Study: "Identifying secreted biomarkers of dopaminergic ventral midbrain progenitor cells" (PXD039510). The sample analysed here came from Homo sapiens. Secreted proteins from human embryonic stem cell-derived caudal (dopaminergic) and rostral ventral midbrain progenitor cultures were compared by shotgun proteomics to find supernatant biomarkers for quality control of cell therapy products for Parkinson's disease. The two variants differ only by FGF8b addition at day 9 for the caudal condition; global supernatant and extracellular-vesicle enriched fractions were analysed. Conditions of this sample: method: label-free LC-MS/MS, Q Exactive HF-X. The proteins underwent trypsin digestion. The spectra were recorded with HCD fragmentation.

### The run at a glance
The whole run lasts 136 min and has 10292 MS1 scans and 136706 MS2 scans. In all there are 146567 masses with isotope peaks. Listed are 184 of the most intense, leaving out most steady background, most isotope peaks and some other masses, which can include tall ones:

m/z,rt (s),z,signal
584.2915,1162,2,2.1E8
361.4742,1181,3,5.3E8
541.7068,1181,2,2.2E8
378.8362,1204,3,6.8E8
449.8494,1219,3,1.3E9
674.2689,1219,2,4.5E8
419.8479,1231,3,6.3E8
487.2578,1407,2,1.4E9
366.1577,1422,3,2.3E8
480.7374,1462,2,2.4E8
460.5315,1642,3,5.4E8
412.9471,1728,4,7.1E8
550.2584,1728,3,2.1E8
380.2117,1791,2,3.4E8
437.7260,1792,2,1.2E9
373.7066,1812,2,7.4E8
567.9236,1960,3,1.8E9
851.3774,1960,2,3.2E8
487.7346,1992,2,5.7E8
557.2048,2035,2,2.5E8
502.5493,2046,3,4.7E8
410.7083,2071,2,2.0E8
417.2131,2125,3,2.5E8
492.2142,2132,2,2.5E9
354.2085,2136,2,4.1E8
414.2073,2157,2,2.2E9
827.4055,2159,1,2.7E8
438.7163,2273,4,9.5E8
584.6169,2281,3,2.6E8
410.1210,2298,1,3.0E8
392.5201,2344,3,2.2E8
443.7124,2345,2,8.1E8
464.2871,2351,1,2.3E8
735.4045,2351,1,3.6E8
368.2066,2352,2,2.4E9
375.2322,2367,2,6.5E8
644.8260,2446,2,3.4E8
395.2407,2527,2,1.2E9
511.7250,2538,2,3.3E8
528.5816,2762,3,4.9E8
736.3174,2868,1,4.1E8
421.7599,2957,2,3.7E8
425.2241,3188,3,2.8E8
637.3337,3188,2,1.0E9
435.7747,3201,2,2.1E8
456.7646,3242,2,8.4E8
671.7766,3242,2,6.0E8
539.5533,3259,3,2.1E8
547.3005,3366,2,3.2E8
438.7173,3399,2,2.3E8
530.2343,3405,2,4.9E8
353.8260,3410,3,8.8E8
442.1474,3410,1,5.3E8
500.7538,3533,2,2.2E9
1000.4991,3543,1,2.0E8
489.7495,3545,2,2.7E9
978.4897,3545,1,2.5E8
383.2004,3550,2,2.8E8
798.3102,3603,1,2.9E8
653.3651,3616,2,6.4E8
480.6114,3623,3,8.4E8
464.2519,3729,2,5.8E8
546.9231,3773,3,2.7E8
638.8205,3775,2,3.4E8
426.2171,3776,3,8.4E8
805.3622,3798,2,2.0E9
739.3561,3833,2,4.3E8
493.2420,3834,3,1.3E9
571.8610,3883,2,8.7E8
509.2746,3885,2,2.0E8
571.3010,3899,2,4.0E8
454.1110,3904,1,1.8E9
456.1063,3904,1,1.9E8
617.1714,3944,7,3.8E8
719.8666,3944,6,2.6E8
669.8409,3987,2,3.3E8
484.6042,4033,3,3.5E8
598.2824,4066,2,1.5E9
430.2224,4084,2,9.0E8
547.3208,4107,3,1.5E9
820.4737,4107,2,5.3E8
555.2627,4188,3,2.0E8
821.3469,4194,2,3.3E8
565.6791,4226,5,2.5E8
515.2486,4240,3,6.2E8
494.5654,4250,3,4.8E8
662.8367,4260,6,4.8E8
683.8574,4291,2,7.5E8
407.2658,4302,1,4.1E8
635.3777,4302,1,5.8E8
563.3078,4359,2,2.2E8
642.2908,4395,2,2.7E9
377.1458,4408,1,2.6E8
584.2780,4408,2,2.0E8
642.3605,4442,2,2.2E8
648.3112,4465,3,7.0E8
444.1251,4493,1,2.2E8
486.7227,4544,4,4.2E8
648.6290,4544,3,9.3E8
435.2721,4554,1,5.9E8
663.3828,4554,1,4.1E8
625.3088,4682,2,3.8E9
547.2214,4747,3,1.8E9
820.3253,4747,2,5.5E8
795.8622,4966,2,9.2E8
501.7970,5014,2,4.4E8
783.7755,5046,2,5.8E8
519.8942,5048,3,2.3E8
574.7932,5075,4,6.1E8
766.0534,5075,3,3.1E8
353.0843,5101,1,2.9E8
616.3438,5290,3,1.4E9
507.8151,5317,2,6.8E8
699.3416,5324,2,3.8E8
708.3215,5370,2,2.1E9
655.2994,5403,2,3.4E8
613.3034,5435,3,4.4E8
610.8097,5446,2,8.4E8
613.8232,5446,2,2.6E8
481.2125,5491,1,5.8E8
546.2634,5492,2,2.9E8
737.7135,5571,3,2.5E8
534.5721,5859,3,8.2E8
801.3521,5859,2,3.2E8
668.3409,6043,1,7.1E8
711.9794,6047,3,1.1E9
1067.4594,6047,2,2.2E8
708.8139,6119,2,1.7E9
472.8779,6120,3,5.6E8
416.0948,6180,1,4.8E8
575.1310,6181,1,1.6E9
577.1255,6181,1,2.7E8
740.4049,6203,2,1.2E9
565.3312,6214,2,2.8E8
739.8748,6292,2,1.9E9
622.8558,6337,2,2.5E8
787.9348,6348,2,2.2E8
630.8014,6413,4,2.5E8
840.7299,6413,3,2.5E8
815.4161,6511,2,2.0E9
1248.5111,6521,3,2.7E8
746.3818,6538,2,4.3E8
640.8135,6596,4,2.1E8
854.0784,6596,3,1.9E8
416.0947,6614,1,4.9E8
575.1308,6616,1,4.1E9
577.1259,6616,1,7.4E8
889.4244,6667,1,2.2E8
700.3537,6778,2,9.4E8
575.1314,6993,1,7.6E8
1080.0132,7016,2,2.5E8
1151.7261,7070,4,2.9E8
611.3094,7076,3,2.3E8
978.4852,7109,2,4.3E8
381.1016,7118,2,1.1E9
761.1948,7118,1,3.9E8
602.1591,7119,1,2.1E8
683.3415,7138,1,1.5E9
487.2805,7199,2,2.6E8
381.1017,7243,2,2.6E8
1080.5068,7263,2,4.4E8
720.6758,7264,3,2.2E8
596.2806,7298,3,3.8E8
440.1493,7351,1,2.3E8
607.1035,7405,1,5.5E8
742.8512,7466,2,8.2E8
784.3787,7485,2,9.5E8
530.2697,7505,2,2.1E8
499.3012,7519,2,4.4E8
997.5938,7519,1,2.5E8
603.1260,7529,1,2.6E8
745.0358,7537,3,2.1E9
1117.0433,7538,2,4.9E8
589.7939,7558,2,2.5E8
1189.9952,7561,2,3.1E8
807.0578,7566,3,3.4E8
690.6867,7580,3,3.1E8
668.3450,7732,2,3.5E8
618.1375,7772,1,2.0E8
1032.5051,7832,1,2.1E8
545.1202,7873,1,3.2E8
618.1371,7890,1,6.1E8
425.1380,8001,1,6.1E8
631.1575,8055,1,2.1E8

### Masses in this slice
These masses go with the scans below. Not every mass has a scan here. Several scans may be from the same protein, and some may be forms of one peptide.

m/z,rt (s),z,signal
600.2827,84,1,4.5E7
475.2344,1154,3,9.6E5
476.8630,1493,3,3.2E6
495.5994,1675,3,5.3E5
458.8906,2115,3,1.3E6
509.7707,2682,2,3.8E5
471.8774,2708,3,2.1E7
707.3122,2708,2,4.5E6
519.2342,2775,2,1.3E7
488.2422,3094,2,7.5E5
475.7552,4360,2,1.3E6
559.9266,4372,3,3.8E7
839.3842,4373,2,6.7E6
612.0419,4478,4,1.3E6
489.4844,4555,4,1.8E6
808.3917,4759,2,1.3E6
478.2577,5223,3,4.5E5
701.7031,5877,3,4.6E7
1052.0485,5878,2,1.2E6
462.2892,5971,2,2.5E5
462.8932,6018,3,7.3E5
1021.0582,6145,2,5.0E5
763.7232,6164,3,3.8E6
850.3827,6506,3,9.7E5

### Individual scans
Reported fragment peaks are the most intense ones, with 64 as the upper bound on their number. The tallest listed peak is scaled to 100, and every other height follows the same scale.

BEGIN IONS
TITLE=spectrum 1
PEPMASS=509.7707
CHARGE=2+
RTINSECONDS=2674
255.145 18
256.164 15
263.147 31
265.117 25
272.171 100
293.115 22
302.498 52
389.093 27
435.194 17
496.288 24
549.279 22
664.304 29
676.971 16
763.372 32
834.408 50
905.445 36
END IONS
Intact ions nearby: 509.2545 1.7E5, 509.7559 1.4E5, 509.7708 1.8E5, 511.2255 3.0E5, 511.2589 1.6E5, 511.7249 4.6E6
Possible sequences:
1. IAAVDYNPR (prob. 99%)
Source protein: Adhesion G protein-coupled receptor L2 (ADGRL2, O95490) (or a close relative)
Explained peaks:
y2	272.171
y4	549.279
y5	664.304
y6	763.372
y7	834.408
y8	905.445
b3	256.164
y2-NH3	255.145

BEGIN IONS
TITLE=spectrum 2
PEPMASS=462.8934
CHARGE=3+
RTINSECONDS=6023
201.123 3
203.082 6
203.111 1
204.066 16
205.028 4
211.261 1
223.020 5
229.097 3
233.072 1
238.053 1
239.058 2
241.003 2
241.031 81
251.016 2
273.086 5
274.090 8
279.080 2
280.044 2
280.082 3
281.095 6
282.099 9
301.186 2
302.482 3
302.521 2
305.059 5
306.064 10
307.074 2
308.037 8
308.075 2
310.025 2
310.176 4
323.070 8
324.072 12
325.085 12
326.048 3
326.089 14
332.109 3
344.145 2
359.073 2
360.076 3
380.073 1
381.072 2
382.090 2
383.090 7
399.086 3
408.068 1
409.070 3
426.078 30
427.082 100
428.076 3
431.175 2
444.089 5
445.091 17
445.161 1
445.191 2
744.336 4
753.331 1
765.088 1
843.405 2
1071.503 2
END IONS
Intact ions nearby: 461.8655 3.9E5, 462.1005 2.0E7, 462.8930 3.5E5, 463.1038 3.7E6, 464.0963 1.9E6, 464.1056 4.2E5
Possible sequences:
1. VTDDLVC(+119.00)LVYK (prob. 35%)
Source protein: Signal recognition particle 9 kDa protein (SRP9, P49458), if the peptide is right
Explained peaks:
y2	310.176
y5	744.336
y6	843.405
y8	1071.503
b2	201.123
b4	431.175

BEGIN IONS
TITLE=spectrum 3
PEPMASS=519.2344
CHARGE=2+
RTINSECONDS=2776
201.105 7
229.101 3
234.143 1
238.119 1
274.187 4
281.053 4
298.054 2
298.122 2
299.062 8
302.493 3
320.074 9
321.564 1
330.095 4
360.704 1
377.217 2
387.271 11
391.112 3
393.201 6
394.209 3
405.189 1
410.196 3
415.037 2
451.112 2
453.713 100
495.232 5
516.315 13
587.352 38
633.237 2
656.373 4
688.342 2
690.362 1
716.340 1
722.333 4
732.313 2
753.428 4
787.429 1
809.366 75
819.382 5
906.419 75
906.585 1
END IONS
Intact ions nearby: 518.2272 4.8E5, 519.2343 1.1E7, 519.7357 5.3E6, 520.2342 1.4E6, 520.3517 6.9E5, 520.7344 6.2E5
Possible sequences:
1. MPC(+119.00)AELVR (prob. 90%)
Source protein: Insulin-like growth factor-binding protein 2 (IGFBP2, P18065)
Explained peaks:
y2	274.187
y3	387.271
y4	516.315
y5	587.352
y6	809.366
y6++	405.189
y7	906.419
y7++	453.713
b2	229.101
b3	451.112
a2	201.105
int PC(+119.00)	320.074
int PC(+119.00)A	391.112
int PC(+119.00)AEL	633.237

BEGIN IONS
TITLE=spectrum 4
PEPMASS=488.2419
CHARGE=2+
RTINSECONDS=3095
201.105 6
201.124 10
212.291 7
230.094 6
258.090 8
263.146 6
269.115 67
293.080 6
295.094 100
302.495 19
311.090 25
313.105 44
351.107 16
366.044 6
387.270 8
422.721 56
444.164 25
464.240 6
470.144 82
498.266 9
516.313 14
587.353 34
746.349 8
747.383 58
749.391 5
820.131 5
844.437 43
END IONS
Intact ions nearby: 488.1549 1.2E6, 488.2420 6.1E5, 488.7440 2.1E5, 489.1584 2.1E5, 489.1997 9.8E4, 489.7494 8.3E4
Relative to scan 3, this peptide measures about 61.99 Da lighter. Shared peaks include that scan's y3, y4 and y5. Shifted by that mass, divided by the ion's charge: that scan's y6 to 747.383, y7 to 844.437, y7++ to 422.721.
Possible sequences:
1. MPC(+57.02)AELVR (prob. 99%)
Source protein: Insulin-like growth factor-binding protein 2 (IGFBP2, P18065)
Explained peaks:
y3	387.270
y4	516.313
y5	587.353
y6	747.383
y7	844.437
y7++	422.721
a2	201.105

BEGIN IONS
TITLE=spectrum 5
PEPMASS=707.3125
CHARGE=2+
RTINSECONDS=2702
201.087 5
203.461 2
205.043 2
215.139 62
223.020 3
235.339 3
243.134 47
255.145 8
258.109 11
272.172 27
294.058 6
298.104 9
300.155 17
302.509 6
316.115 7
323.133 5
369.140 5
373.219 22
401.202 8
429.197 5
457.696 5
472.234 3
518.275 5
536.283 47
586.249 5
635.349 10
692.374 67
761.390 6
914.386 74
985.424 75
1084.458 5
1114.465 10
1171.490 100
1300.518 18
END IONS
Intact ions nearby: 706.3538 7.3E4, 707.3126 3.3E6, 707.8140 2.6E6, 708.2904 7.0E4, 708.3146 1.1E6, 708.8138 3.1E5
Possible sequences:
1. LEGEAC(+119.00)GVYTPR (prob. 90%)
Source protein: Insulin-like growth factor-binding protein 2 (IGFBP2, P18065)
Explained peaks:
y2	272.172
y3	373.219
y4	536.283
y5	635.349
y6	692.374
y7	914.386
y7++	457.696
y8	985.424
y9	1114.465
y10	1171.490
y10++	586.249
y11	1300.518
b2	243.134
b3	300.155
b4	429.197
y2-NH3	255.145
y4-H2O	518.275
a2	215.139
a4	401.202
int EA	201.087
int GEA	258.109
int AC(+119.00)	294.058
int EGE-H2O	298.104
int EGE	316.115

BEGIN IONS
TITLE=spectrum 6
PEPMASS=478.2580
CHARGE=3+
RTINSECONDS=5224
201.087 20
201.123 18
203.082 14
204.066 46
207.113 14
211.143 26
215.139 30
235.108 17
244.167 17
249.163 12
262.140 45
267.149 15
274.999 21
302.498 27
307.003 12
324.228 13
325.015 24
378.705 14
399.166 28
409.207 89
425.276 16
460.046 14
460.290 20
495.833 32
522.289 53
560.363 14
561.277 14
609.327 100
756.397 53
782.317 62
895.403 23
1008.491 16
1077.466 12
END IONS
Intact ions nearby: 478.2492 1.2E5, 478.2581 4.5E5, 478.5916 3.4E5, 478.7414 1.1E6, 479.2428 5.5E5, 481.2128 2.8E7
Possible sequences:
1. TIIPLISQC(+119.00)TPK (prob. 35%)
Source protein: Malate dehydrogenase, mitochondrial (MDH2, P40926), if the peptide is right
Explained peaks:
y2	244.167
y6	782.317
y7	895.403
y8	1008.491
b2	215.139
b4	425.276

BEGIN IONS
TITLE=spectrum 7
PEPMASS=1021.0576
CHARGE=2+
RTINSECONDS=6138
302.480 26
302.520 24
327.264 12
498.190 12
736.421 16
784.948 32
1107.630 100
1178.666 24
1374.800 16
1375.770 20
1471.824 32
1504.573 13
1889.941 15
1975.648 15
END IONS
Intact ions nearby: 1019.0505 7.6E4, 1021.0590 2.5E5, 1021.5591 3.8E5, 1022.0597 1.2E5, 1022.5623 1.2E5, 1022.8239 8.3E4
Possible sequences:
1. LAAC(+57.02)GPPPVAPPAAVAAVAGGAR (prob. 60%)
Source protein: Insulin-like growth factor-binding protein 2 (IGFBP2, P18065), if the peptide is right
Explained peaks:
y13	1107.630
y14	1178.666
y16	1374.800
y17	1471.824
y17++	736.421
y18++	784.948

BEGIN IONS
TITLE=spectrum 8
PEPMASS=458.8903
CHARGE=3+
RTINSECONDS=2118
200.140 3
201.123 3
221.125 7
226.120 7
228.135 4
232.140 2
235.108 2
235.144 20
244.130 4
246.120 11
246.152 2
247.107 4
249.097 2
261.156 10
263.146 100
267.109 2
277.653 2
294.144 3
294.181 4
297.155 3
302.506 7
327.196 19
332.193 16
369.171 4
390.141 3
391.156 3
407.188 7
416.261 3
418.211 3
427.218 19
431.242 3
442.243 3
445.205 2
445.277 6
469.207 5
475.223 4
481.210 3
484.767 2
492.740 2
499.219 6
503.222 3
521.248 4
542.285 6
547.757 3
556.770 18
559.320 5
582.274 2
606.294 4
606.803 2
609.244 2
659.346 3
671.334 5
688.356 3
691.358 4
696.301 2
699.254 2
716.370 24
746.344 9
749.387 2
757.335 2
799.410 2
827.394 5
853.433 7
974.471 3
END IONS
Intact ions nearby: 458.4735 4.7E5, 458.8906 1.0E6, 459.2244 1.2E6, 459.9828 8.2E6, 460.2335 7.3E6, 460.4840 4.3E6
Possible sequences:
1. YVAGMHGNEALGR (prob. 99%)
Source protein: Probable carboxypeptidase X1 (CPXM1, Q96SM3)
Explained peaks:
y2	232.140
y4	416.261
y6	659.346
y7	716.370
y8	853.433
y8++	427.218
y9++	492.740
y10++	521.248
y11++	556.770
y12++	606.294
y8-H2O++	418.211
y11-H2O++	547.757
a2	235.144
int VAG	228.135

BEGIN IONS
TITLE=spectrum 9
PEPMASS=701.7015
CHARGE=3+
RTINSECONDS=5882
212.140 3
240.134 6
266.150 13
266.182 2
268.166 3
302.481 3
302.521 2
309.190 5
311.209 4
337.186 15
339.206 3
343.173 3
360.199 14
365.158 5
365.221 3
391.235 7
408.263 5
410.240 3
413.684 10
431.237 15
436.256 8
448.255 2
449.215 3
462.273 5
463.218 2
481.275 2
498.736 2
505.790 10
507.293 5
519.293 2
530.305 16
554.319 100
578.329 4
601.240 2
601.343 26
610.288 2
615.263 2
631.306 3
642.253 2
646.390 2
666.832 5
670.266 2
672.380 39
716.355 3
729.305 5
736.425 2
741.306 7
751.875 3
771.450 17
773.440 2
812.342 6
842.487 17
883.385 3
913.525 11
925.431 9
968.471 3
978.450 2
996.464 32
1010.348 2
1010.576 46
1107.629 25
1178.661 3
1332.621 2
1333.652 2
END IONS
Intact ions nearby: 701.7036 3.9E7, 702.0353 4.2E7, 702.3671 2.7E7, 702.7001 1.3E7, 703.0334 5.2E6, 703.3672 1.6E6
Possible sequences:
1. LAAC(+119.00)GPPPVAPPAAVAAVAGGAR (prob. 80%)
Source protein: Insulin-like growth factor-binding protein 2 (IGFBP2, P18065), if the peptide is right
Explained peaks:
y4	360.199
y5	431.237
y6	530.305
y7	601.343
y8	672.380
y9	771.450
y10	842.487
y11	913.525
y12	1010.576
y12++	505.790
y13	1107.629
y13++	554.319
y14	1178.661
y17++	736.425
b7	729.305
b9	925.431
b10	996.464
y4-NH3	343.173
b10-H2O	978.450
a10	968.471
int PAA	240.134
int APP	266.150
int PVA	268.166
int APPA	337.186
int PAAV	339.206
int PPVA	365.221
int PPPV	391.235
int PAAVA	410.240
int PPAAV	436.256
int PPPVA	462.273
int PAAVAA	481.275
int PPAAVA	507.293

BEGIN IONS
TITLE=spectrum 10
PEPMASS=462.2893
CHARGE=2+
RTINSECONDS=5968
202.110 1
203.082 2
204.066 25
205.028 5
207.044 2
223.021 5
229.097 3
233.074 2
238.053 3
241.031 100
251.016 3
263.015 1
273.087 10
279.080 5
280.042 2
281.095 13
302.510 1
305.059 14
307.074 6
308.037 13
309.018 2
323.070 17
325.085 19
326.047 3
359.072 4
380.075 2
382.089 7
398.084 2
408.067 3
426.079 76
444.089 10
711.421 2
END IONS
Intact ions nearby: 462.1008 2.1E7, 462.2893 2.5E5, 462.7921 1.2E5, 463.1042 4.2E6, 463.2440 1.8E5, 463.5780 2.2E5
Possible sequences:
1. LVFIIYR (prob. 60%)
Source protein: Adhesion G protein-coupled receptor L2 (ADGRL2, O95490), if the peptide is right
Explained peaks:
y5	711.421

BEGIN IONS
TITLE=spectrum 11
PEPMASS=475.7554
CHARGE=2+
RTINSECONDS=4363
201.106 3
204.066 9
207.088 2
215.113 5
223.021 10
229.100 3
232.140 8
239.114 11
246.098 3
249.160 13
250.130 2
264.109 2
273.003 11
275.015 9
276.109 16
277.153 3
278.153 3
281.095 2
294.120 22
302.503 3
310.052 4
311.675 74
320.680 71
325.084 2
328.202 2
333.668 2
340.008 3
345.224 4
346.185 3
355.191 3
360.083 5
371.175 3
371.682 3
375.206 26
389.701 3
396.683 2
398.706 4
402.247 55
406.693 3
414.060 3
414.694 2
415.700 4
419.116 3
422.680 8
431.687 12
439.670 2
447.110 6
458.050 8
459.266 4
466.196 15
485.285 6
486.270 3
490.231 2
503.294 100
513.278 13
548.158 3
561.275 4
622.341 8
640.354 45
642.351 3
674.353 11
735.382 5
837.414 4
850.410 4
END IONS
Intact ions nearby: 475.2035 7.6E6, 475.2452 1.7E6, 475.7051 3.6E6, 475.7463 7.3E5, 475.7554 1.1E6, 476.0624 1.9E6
Possible sequences:
1. LYLADPMK (prob. 90%)
Source protein: Signal recognition particle 9 kDa protein (SRP9, P49458)
Explained peaks:
y2	278.153
y3	375.206
y4	490.231
y5	561.275
y6	674.353
y7	837.414
b2	277.153
a2	249.160

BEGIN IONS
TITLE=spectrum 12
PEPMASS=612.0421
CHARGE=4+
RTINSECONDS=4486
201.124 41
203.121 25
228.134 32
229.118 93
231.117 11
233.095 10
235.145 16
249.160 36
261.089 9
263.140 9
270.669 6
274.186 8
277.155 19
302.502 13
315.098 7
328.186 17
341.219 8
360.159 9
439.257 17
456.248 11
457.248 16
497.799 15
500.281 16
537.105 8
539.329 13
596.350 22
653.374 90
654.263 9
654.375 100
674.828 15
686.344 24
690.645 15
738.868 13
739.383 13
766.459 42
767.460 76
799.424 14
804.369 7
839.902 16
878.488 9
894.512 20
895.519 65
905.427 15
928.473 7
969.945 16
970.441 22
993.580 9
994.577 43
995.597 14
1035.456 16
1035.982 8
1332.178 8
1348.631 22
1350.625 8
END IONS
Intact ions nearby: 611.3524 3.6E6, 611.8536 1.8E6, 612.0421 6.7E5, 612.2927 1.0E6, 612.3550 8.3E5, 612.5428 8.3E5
Possible sequences:
1. LYVMEMSDKPGEHELGEPEVR (prob. 99%)
Source protein: Probable carboxypeptidase X1 (CPXM1, Q96SM3)
Explained peaks:
y2	274.186
y4	500.281
y6	686.344
y7	799.424
y8	928.473
y12	1348.631
y12++	674.828
y13++	738.868
y15++	839.902
y16++	905.427
y17++	969.945
y18++	1035.456
y18+++	690.645
b2	277.155
a2	249.160
int VME	360.159
y17++ isotope	970.441
Likely interfering peptide: VEVQIGGPGPLR (2+, m/z 611.35): b2 229.118, b3 328.186, y5 539.329, y6 596.350, y7 653.374, y8 766.459, y9 894.512, y10 993.580

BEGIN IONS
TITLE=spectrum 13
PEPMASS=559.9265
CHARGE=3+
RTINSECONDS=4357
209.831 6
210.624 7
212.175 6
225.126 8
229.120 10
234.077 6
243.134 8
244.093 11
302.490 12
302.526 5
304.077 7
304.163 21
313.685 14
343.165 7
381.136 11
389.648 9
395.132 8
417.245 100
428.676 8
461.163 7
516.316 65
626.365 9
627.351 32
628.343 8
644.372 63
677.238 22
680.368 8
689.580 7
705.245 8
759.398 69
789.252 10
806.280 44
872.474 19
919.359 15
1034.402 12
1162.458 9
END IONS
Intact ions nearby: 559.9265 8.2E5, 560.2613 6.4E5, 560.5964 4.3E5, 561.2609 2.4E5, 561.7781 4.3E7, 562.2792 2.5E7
Possible sequences:
1. TPC(+119.00)QQELDQVLER (prob. 80%)
Source protein: Insulin-like growth factor-binding protein 2 (IGFBP2, P18065), if the peptide is right
Explained peaks:
y2	304.163
y3	417.245
y4	516.316
y5	644.372
y6	759.398
y7	872.474
b5	677.238
b6	806.280
b7	919.359
b8	1034.402
b9	1162.458
y5-H2O	626.365
y5-NH3	627.351
y5-H2O++	313.685
b6-NH3	789.252
int LD	229.120
int EL	243.134
int DQ	244.093

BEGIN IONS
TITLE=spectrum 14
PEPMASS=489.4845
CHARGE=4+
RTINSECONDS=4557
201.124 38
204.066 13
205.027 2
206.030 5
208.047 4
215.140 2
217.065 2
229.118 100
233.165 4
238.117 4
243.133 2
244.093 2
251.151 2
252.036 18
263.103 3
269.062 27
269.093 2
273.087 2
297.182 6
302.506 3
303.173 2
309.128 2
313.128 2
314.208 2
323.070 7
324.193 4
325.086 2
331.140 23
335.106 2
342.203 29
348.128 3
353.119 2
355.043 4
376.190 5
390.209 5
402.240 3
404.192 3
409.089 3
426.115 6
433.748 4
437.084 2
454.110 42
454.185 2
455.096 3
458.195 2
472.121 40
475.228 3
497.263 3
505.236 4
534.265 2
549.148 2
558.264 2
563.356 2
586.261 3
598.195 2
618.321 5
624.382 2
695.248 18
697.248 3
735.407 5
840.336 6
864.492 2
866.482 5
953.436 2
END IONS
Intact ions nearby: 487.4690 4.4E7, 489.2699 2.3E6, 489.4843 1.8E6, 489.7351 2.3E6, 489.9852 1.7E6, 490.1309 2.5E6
Possible sequences: not identified

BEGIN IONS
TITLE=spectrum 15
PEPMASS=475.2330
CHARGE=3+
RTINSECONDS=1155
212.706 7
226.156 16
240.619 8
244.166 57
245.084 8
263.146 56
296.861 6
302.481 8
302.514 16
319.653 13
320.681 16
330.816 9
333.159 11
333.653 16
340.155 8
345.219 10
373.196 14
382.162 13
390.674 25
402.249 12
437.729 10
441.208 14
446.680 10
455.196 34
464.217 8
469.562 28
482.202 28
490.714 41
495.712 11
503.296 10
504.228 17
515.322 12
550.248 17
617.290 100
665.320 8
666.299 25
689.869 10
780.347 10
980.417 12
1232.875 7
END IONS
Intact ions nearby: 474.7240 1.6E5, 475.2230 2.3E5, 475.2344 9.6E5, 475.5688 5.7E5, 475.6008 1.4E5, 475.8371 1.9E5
Possible sequences:
1. HRGEGENEAVTPK (prob. 90%)
Source protein: Reticulon-1 (RTN1, Q16799)
Explained peaks:
y2	244.166
y3	345.219
y5	515.322
b4++	240.619
b6	666.299
b6++	333.653
b7	780.347
b7++	390.674
b8++	455.196
b9	980.417
b9++	490.714
y2-H2O	226.156
b7-NH3++	382.162
b8-NH3++	446.680
b9-NH3++	482.202
prec-NH3+++	469.562

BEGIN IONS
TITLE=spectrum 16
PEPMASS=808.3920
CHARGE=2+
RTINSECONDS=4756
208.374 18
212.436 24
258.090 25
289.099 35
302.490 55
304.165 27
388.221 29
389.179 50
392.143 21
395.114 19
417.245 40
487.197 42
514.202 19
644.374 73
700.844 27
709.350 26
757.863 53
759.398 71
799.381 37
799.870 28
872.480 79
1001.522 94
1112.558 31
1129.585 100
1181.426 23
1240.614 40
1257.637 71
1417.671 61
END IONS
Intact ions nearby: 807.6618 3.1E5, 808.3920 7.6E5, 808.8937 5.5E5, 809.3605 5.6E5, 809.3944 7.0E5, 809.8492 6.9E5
Possible sequences:
1. TPC(+57.02)QQELDQVLER (prob. 99%)
Source protein: Insulin-like growth factor-binding protein 2 (IGFBP2, P18065)
Explained peaks:
y2	304.165
y3	417.245
y5	644.374
y6	759.398
y7	872.480
y8	1001.522
y9	1129.585
y10	1257.637
y11	1417.671
y11++	709.350
y12++	757.863
b4	487.197
y9-NH3	1112.558
y10-NH3	1240.614
prec-H2O++	799.381
prec-NH3++	799.870
int PC(+57.02)	258.090
int C(+57.02)Q	289.099

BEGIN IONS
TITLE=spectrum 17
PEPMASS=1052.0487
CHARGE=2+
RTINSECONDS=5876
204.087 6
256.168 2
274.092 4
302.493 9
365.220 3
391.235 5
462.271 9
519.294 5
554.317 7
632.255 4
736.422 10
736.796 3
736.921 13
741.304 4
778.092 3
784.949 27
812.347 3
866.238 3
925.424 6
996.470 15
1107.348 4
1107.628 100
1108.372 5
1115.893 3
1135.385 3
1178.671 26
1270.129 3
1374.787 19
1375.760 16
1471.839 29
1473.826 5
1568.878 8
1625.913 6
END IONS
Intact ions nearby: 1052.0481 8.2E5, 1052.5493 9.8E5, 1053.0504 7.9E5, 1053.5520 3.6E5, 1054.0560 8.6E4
Possible sequences:
1. LAAC(+119.00)GPPPVAPPAAVAAVAGGAR (prob. 40%)
Source protein: Insulin-like growth factor-binding protein 2 (IGFBP2, P18065), if the peptide is right
Explained peaks:
y13	1107.628
y13++	554.317
y14	1178.671
y16	1374.787
y17	1471.839
y17++	736.422
y18	1568.878
y18++	784.949
y19	1625.913
b3	256.168
b6	632.255
b9	925.424
b10	996.470
int PPVA	365.220
int PPPV	391.235
int PPPVA	462.271
y17++ isotope	736.921

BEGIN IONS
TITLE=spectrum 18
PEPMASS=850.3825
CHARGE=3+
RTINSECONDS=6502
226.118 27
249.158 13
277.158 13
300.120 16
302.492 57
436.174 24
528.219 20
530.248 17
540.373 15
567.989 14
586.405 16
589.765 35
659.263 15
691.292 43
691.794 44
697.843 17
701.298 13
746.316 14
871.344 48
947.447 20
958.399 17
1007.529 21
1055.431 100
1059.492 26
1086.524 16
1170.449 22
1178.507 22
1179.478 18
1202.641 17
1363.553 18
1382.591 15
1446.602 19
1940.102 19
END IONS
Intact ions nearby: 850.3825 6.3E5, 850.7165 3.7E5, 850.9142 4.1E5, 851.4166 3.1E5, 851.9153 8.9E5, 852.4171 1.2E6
Possible sequences:
1. FNSPTTQDLVYIDPSPDYC(+119.00)VR (prob. 35%)
Source protein: Protein Wnt-5a (WNT5A, P41221), if the peptide is right
Explained peaks:
y4	659.263
y6	871.344
y6++	436.174
y8	1055.431
y8++	528.219
y9	1170.449
y11	1446.602
b10-NH3	1086.524
int DPS	300.120

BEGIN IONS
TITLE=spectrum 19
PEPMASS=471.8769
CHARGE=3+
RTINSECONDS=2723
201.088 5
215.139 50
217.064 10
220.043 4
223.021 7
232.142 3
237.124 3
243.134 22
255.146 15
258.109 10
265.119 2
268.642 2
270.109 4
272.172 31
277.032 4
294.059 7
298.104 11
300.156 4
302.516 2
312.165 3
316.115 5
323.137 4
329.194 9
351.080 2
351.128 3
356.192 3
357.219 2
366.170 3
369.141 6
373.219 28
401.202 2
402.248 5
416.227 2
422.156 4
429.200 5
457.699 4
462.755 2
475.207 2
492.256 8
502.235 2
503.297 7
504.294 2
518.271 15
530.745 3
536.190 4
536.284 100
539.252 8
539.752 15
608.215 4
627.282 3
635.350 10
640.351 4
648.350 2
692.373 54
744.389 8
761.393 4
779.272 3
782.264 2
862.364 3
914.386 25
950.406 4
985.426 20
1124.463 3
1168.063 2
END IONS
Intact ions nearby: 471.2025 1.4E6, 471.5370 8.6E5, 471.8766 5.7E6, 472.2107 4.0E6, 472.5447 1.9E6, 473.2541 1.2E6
Same neutral mass as scan 5, at another charge and at about the same time. Shared peaks include scan 5's y2, y3, y4, y5, y6, y7, y7++ and y8.
Possible sequences:
1. LEGEAC(+119.00)GVYTPR (prob. 90%)
Source protein: Insulin-like growth factor-binding protein 2 (IGFBP2, P18065)
Explained peaks:
y2	272.172
y3	373.219
y4	536.284
y4++	268.642
y5	635.350
y6	692.373
y7	914.386
y7++	457.699
y8	985.426
b2	243.134
b3	300.156
b4	429.200
b7	779.272
y2-NH3	255.146
y3-NH3	356.192
y4-H2O	518.271
a2	215.139
a4	401.202
int EA	201.088
int YT-CO	237.124
int GEA	258.109
int YT	265.119
int AC(+119.00)	294.059
int EGE-H2O	298.104
int EGE	316.115
int AC(+119.00)G	351.080

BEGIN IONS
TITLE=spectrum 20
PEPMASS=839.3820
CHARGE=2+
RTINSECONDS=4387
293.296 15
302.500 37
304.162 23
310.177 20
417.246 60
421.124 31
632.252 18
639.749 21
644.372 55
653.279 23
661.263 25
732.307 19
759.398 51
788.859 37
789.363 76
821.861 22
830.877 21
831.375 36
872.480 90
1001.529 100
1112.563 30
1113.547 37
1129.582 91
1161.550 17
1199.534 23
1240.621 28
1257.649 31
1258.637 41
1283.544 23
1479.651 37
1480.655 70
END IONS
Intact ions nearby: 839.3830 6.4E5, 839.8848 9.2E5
Against scan 16, this peptide measures about 61.98 Da heavier. The peaks in common include scan 16's y2, y3, y5, y6, y7, y8, y9 and y10. Moved by the same mass, divided by the ion's charge: that scan's y11 to 1479.651, y12++ to 788.859.
Possible sequences:
1. TPC(+119.00)QQELDQVLER (prob. 90%)
Source protein: Insulin-like growth factor-binding protein 2 (IGFBP2, P18065)
Explained peaks:
y2	304.162
y3	417.246
y5	644.372
y6	759.398
y7	872.480
y8	1001.529
y9	1129.582
y10	1257.649
y11	1479.651
y12++	788.859
b3	421.124
y9-NH3	1112.563
y10-NH3	1240.621
prec-NH3++	830.877
prec-NH3++ isotope	831.375

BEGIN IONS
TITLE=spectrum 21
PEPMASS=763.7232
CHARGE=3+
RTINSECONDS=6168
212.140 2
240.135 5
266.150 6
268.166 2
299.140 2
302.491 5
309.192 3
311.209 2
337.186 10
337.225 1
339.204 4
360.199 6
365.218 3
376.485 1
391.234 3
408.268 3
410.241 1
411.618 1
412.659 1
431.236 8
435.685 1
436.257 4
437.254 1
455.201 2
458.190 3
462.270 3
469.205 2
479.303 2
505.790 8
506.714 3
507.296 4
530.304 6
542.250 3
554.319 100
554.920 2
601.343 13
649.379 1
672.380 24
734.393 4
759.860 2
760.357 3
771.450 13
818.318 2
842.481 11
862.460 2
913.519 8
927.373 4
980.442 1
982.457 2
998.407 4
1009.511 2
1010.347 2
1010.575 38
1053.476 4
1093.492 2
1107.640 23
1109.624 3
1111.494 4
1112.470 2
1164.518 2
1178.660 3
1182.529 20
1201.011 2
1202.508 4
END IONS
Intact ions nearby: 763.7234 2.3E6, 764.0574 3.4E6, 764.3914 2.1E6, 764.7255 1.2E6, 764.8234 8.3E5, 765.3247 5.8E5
Possible sequences:
1. LAAC(+305.07)GPPPVAPPAAVAAVAGGAR (prob. 80%)
Source protein: Insulin-like growth factor-binding protein 2 (IGFBP2, P18065), if the peptide is right
Explained peaks:
y4	360.199
y5	431.236
y6	530.304
y7	601.343
y8	672.380
y9	771.450
y10	842.481
y11	913.519
y12	1010.575
y12++	505.790
y13	1107.640
y13++	554.319
y14	1178.660
b6	818.318
b9	1111.494
b10	1182.529
b9-H2O	1093.492
b10-H2O	1164.518
int PAA	240.135
int APP	266.150
int PVA	268.166
int APPA	337.186
int PAAV	339.204
int PPVA	365.218
int PPPV	391.234
int PAAVA	410.241
int PPAAV	436.257
int PPPVA	462.270
int PPAAVA	507.296

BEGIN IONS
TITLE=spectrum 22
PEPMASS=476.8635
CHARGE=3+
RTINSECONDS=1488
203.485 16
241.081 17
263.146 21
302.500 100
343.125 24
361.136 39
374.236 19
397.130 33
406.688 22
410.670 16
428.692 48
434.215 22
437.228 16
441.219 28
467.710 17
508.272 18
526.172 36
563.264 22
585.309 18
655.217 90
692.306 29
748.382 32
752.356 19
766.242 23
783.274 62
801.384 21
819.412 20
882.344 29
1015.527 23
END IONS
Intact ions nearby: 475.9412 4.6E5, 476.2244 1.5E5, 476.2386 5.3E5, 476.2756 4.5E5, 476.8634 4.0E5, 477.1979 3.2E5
Possible sequences:
1. SVSGTDVQEEC(+119.00)R (prob. 40%)
Source protein: Nuclear autoantigenic sperm protein (NASP, P49321), if the peptide is right
Explained peaks:
y2	397.130
y3	526.172
y4	655.217
y5	783.274
y6	882.344
y5-NH3	766.242
int SGTD	361.136

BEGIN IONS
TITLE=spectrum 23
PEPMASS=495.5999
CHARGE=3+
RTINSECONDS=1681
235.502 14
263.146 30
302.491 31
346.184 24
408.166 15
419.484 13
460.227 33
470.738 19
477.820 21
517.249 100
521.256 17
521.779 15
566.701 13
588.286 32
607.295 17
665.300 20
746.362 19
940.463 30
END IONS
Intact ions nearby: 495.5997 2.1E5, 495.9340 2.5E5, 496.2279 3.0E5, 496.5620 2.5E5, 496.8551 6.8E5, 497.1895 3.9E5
Possible sequences:
1. LKPLTGEGTAGGGGGGR (prob. 90%)
Source protein: Growth/differentiation factor 11 (GDF11, O95390)
Explained peaks:
y4	346.184
y6	460.227
y7	517.249
y8	588.286
y10	746.362

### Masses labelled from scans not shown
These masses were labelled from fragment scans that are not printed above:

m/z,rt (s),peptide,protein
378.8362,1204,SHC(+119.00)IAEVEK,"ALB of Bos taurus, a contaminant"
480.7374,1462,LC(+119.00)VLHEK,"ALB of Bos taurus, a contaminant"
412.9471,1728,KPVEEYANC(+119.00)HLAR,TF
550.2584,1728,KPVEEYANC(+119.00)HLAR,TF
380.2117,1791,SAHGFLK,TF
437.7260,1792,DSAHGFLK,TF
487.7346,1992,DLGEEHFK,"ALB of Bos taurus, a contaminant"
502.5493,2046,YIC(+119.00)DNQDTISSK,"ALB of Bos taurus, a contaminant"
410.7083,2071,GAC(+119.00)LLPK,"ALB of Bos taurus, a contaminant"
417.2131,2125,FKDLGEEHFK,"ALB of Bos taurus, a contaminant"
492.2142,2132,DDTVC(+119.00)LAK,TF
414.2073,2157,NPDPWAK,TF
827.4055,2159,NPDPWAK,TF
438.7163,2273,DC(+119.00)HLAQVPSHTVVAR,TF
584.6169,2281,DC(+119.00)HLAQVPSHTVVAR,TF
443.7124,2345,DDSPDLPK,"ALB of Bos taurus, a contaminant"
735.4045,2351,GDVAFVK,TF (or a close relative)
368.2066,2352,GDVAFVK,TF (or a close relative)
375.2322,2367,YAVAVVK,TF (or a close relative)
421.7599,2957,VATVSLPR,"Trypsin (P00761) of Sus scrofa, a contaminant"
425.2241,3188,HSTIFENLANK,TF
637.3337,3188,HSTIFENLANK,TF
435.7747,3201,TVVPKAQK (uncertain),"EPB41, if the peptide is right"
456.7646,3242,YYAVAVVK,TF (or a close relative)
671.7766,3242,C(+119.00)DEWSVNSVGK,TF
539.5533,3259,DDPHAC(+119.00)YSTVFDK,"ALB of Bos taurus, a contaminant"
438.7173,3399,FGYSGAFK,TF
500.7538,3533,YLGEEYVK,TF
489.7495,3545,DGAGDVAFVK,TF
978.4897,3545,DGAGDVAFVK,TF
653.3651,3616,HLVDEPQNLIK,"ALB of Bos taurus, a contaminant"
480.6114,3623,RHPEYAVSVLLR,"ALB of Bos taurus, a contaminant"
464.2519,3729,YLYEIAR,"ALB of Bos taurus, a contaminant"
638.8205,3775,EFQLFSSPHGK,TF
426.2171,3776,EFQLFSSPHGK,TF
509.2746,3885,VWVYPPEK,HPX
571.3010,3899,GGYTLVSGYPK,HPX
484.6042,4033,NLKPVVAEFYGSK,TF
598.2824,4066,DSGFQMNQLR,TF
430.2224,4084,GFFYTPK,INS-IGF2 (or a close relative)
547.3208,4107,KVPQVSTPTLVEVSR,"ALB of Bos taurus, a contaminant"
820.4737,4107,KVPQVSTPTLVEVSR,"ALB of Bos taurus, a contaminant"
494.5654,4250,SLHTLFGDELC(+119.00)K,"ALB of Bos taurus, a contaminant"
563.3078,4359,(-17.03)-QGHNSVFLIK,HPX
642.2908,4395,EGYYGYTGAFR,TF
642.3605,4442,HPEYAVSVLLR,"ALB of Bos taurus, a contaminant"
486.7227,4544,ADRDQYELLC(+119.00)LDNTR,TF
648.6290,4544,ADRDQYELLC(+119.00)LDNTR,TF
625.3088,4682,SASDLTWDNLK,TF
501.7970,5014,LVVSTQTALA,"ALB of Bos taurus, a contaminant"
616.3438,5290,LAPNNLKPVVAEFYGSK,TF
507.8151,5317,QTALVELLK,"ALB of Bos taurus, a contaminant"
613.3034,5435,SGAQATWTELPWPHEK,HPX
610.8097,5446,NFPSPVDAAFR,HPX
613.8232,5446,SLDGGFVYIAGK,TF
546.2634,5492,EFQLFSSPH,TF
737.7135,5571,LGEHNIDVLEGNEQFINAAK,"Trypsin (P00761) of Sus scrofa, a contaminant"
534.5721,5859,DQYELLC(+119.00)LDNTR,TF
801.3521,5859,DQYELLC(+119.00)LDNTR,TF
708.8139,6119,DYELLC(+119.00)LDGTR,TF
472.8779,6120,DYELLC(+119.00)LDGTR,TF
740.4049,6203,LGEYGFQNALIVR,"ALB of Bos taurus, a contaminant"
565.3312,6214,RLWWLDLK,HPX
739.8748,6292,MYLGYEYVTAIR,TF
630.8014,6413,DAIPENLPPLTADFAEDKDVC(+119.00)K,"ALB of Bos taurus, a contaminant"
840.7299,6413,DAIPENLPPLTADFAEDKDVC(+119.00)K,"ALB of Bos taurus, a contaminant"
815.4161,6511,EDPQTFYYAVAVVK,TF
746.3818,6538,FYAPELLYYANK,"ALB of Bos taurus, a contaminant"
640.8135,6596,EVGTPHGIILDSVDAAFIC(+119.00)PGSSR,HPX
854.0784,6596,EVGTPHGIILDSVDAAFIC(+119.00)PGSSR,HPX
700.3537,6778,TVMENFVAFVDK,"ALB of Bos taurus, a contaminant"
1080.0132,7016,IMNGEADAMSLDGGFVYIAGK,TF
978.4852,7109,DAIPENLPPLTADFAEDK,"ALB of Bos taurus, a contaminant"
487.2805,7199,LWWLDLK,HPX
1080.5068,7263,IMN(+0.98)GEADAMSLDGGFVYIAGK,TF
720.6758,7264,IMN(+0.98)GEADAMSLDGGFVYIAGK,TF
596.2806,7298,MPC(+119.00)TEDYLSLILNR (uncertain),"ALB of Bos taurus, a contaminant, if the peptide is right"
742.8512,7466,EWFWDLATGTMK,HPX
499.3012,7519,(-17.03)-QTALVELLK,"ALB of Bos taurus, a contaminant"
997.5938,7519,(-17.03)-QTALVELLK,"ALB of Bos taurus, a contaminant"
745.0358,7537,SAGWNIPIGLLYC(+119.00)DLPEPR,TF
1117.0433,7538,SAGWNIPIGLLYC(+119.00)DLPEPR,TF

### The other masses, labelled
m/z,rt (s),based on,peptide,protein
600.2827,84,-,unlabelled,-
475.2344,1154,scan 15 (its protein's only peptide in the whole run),HRGEGENEAVTPK,RTN1 (rests on one peptide)
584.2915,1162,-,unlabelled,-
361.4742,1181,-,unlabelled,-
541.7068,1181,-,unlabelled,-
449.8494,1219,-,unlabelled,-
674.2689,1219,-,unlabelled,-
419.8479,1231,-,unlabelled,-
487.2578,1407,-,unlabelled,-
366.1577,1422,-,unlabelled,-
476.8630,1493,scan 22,SVSGTDVQEEC(+119.00)R (only a guess),"NASP, if the peptide is right"
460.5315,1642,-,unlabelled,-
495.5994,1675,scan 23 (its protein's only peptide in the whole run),LKPLTGEGTAGGGGGGR,GDF11 (rests on one peptide)
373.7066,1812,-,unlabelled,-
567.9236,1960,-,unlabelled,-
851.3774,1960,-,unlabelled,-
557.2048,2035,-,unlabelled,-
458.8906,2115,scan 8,YVAGMHGNEALGR,CPXM1
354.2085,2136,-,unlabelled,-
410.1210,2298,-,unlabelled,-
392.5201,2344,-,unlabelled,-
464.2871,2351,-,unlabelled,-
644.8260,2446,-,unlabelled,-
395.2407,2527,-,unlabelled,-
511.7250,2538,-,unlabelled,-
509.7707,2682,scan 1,IAAVDYNPR,ADGRL2 (or a close relative)
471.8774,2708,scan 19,LEGEAC(+119.00)GVYTPR,IGFBP2
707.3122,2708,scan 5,LEGEAC(+119.00)GVYTPR,IGFBP2
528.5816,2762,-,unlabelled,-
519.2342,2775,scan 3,MPC(+119.00)AELVR,IGFBP2
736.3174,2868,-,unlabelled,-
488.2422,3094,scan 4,MPC(+57.02)AELVR,IGFBP2
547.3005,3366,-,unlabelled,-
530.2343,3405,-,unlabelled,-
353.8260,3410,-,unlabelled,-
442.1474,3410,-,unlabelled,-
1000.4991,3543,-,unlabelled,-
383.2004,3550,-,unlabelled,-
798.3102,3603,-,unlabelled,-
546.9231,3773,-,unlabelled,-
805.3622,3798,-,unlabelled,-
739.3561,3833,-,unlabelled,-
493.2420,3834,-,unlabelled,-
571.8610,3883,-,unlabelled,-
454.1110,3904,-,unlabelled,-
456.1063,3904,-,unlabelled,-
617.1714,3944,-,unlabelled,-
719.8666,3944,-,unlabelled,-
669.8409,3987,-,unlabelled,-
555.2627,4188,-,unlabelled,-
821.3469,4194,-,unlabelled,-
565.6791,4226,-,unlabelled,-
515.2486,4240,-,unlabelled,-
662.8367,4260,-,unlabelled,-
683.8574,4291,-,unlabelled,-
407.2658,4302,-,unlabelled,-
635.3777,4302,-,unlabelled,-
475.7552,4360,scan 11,LYLADPMK,SRP9
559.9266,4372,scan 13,TPC(+119.00)QQELDQVLER (uncertain),"IGFBP2, if the peptide is right"
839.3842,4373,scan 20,TPC(+119.00)QQELDQVLER,IGFBP2
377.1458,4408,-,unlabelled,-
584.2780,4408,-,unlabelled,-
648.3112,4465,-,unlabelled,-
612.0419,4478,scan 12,LYVMEMSDKPGEHELGEPEVR,CPXM1
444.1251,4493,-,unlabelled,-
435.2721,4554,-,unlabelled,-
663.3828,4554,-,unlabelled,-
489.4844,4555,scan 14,unlabelled,-
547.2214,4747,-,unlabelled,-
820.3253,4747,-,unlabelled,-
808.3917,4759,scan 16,TPC(+57.02)QQELDQVLER,IGFBP2
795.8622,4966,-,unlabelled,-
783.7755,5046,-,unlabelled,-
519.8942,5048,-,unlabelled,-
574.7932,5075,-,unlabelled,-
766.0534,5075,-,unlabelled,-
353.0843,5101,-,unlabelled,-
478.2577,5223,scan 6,TIIPLISQC(+119.00)TPK (only a guess),"MDH2, if the peptide is right"
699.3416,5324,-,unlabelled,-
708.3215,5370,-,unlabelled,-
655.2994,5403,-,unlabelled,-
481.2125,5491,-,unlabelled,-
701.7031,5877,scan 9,LAAC(+119.00)GPPPVAPPAAVAAVAGGAR (uncertain),"IGFBP2, if the peptide is right"
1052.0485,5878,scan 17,LAAC(+119.00)GPPPVAPPAAVAAVAGGAR (only a guess),"IGFBP2, if the peptide is right"
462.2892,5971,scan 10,LVFIIYR (uncertain),"ADGRL2, if the peptide is right"
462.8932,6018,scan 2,VTDDLVC(+119.00)LVYK (only a guess),"SRP9, if the peptide is right"
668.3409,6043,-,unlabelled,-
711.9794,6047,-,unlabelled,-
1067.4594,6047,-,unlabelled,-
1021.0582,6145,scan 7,LAAC(+57.02)GPPPVAPPAAVAAVAGGAR (uncertain),"IGFBP2, if the peptide is right"
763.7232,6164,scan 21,LAAC(+305.07)GPPPVAPPAAVAAVAGGAR (uncertain),"IGFBP2, if the peptide is right"
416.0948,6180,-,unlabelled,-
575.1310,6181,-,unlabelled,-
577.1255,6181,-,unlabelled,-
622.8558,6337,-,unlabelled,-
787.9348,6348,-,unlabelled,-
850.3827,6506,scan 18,FNSPTTQDLVYIDPSPDYC(+119.00)VR (only a guess),"WNT5A, if the peptide is right"
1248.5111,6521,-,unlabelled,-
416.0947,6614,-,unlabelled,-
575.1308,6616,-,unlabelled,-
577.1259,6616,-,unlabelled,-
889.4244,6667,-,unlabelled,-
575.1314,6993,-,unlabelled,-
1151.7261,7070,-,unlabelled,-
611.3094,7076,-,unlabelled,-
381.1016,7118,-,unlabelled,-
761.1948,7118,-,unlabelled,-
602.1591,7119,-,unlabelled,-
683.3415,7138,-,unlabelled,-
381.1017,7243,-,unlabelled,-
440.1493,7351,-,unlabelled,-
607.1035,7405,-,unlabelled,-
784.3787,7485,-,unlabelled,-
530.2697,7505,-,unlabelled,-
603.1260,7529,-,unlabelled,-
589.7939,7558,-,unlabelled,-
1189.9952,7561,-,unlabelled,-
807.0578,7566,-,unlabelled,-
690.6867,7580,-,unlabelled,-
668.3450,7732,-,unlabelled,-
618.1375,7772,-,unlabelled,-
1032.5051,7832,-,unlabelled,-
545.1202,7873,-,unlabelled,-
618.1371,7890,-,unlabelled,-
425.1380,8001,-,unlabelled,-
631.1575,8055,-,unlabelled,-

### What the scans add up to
- Scans 3, 4, 5, 16, 19 and 20: 3 peptides of Insulin-like growth factor-binding protein 2 (IGFBP2, P18065). These scans cover residues 73-80, 93-104 and 225-237 of its 325 residues. Scans 7, 9, 13, 17 and 21 may belong here too.
- Scans 8 and 12: 2 peptides of Probable carboxypeptidase X1 (CPXM1, Q96SM3). These scans cover residues 334-367 of its 734 residues.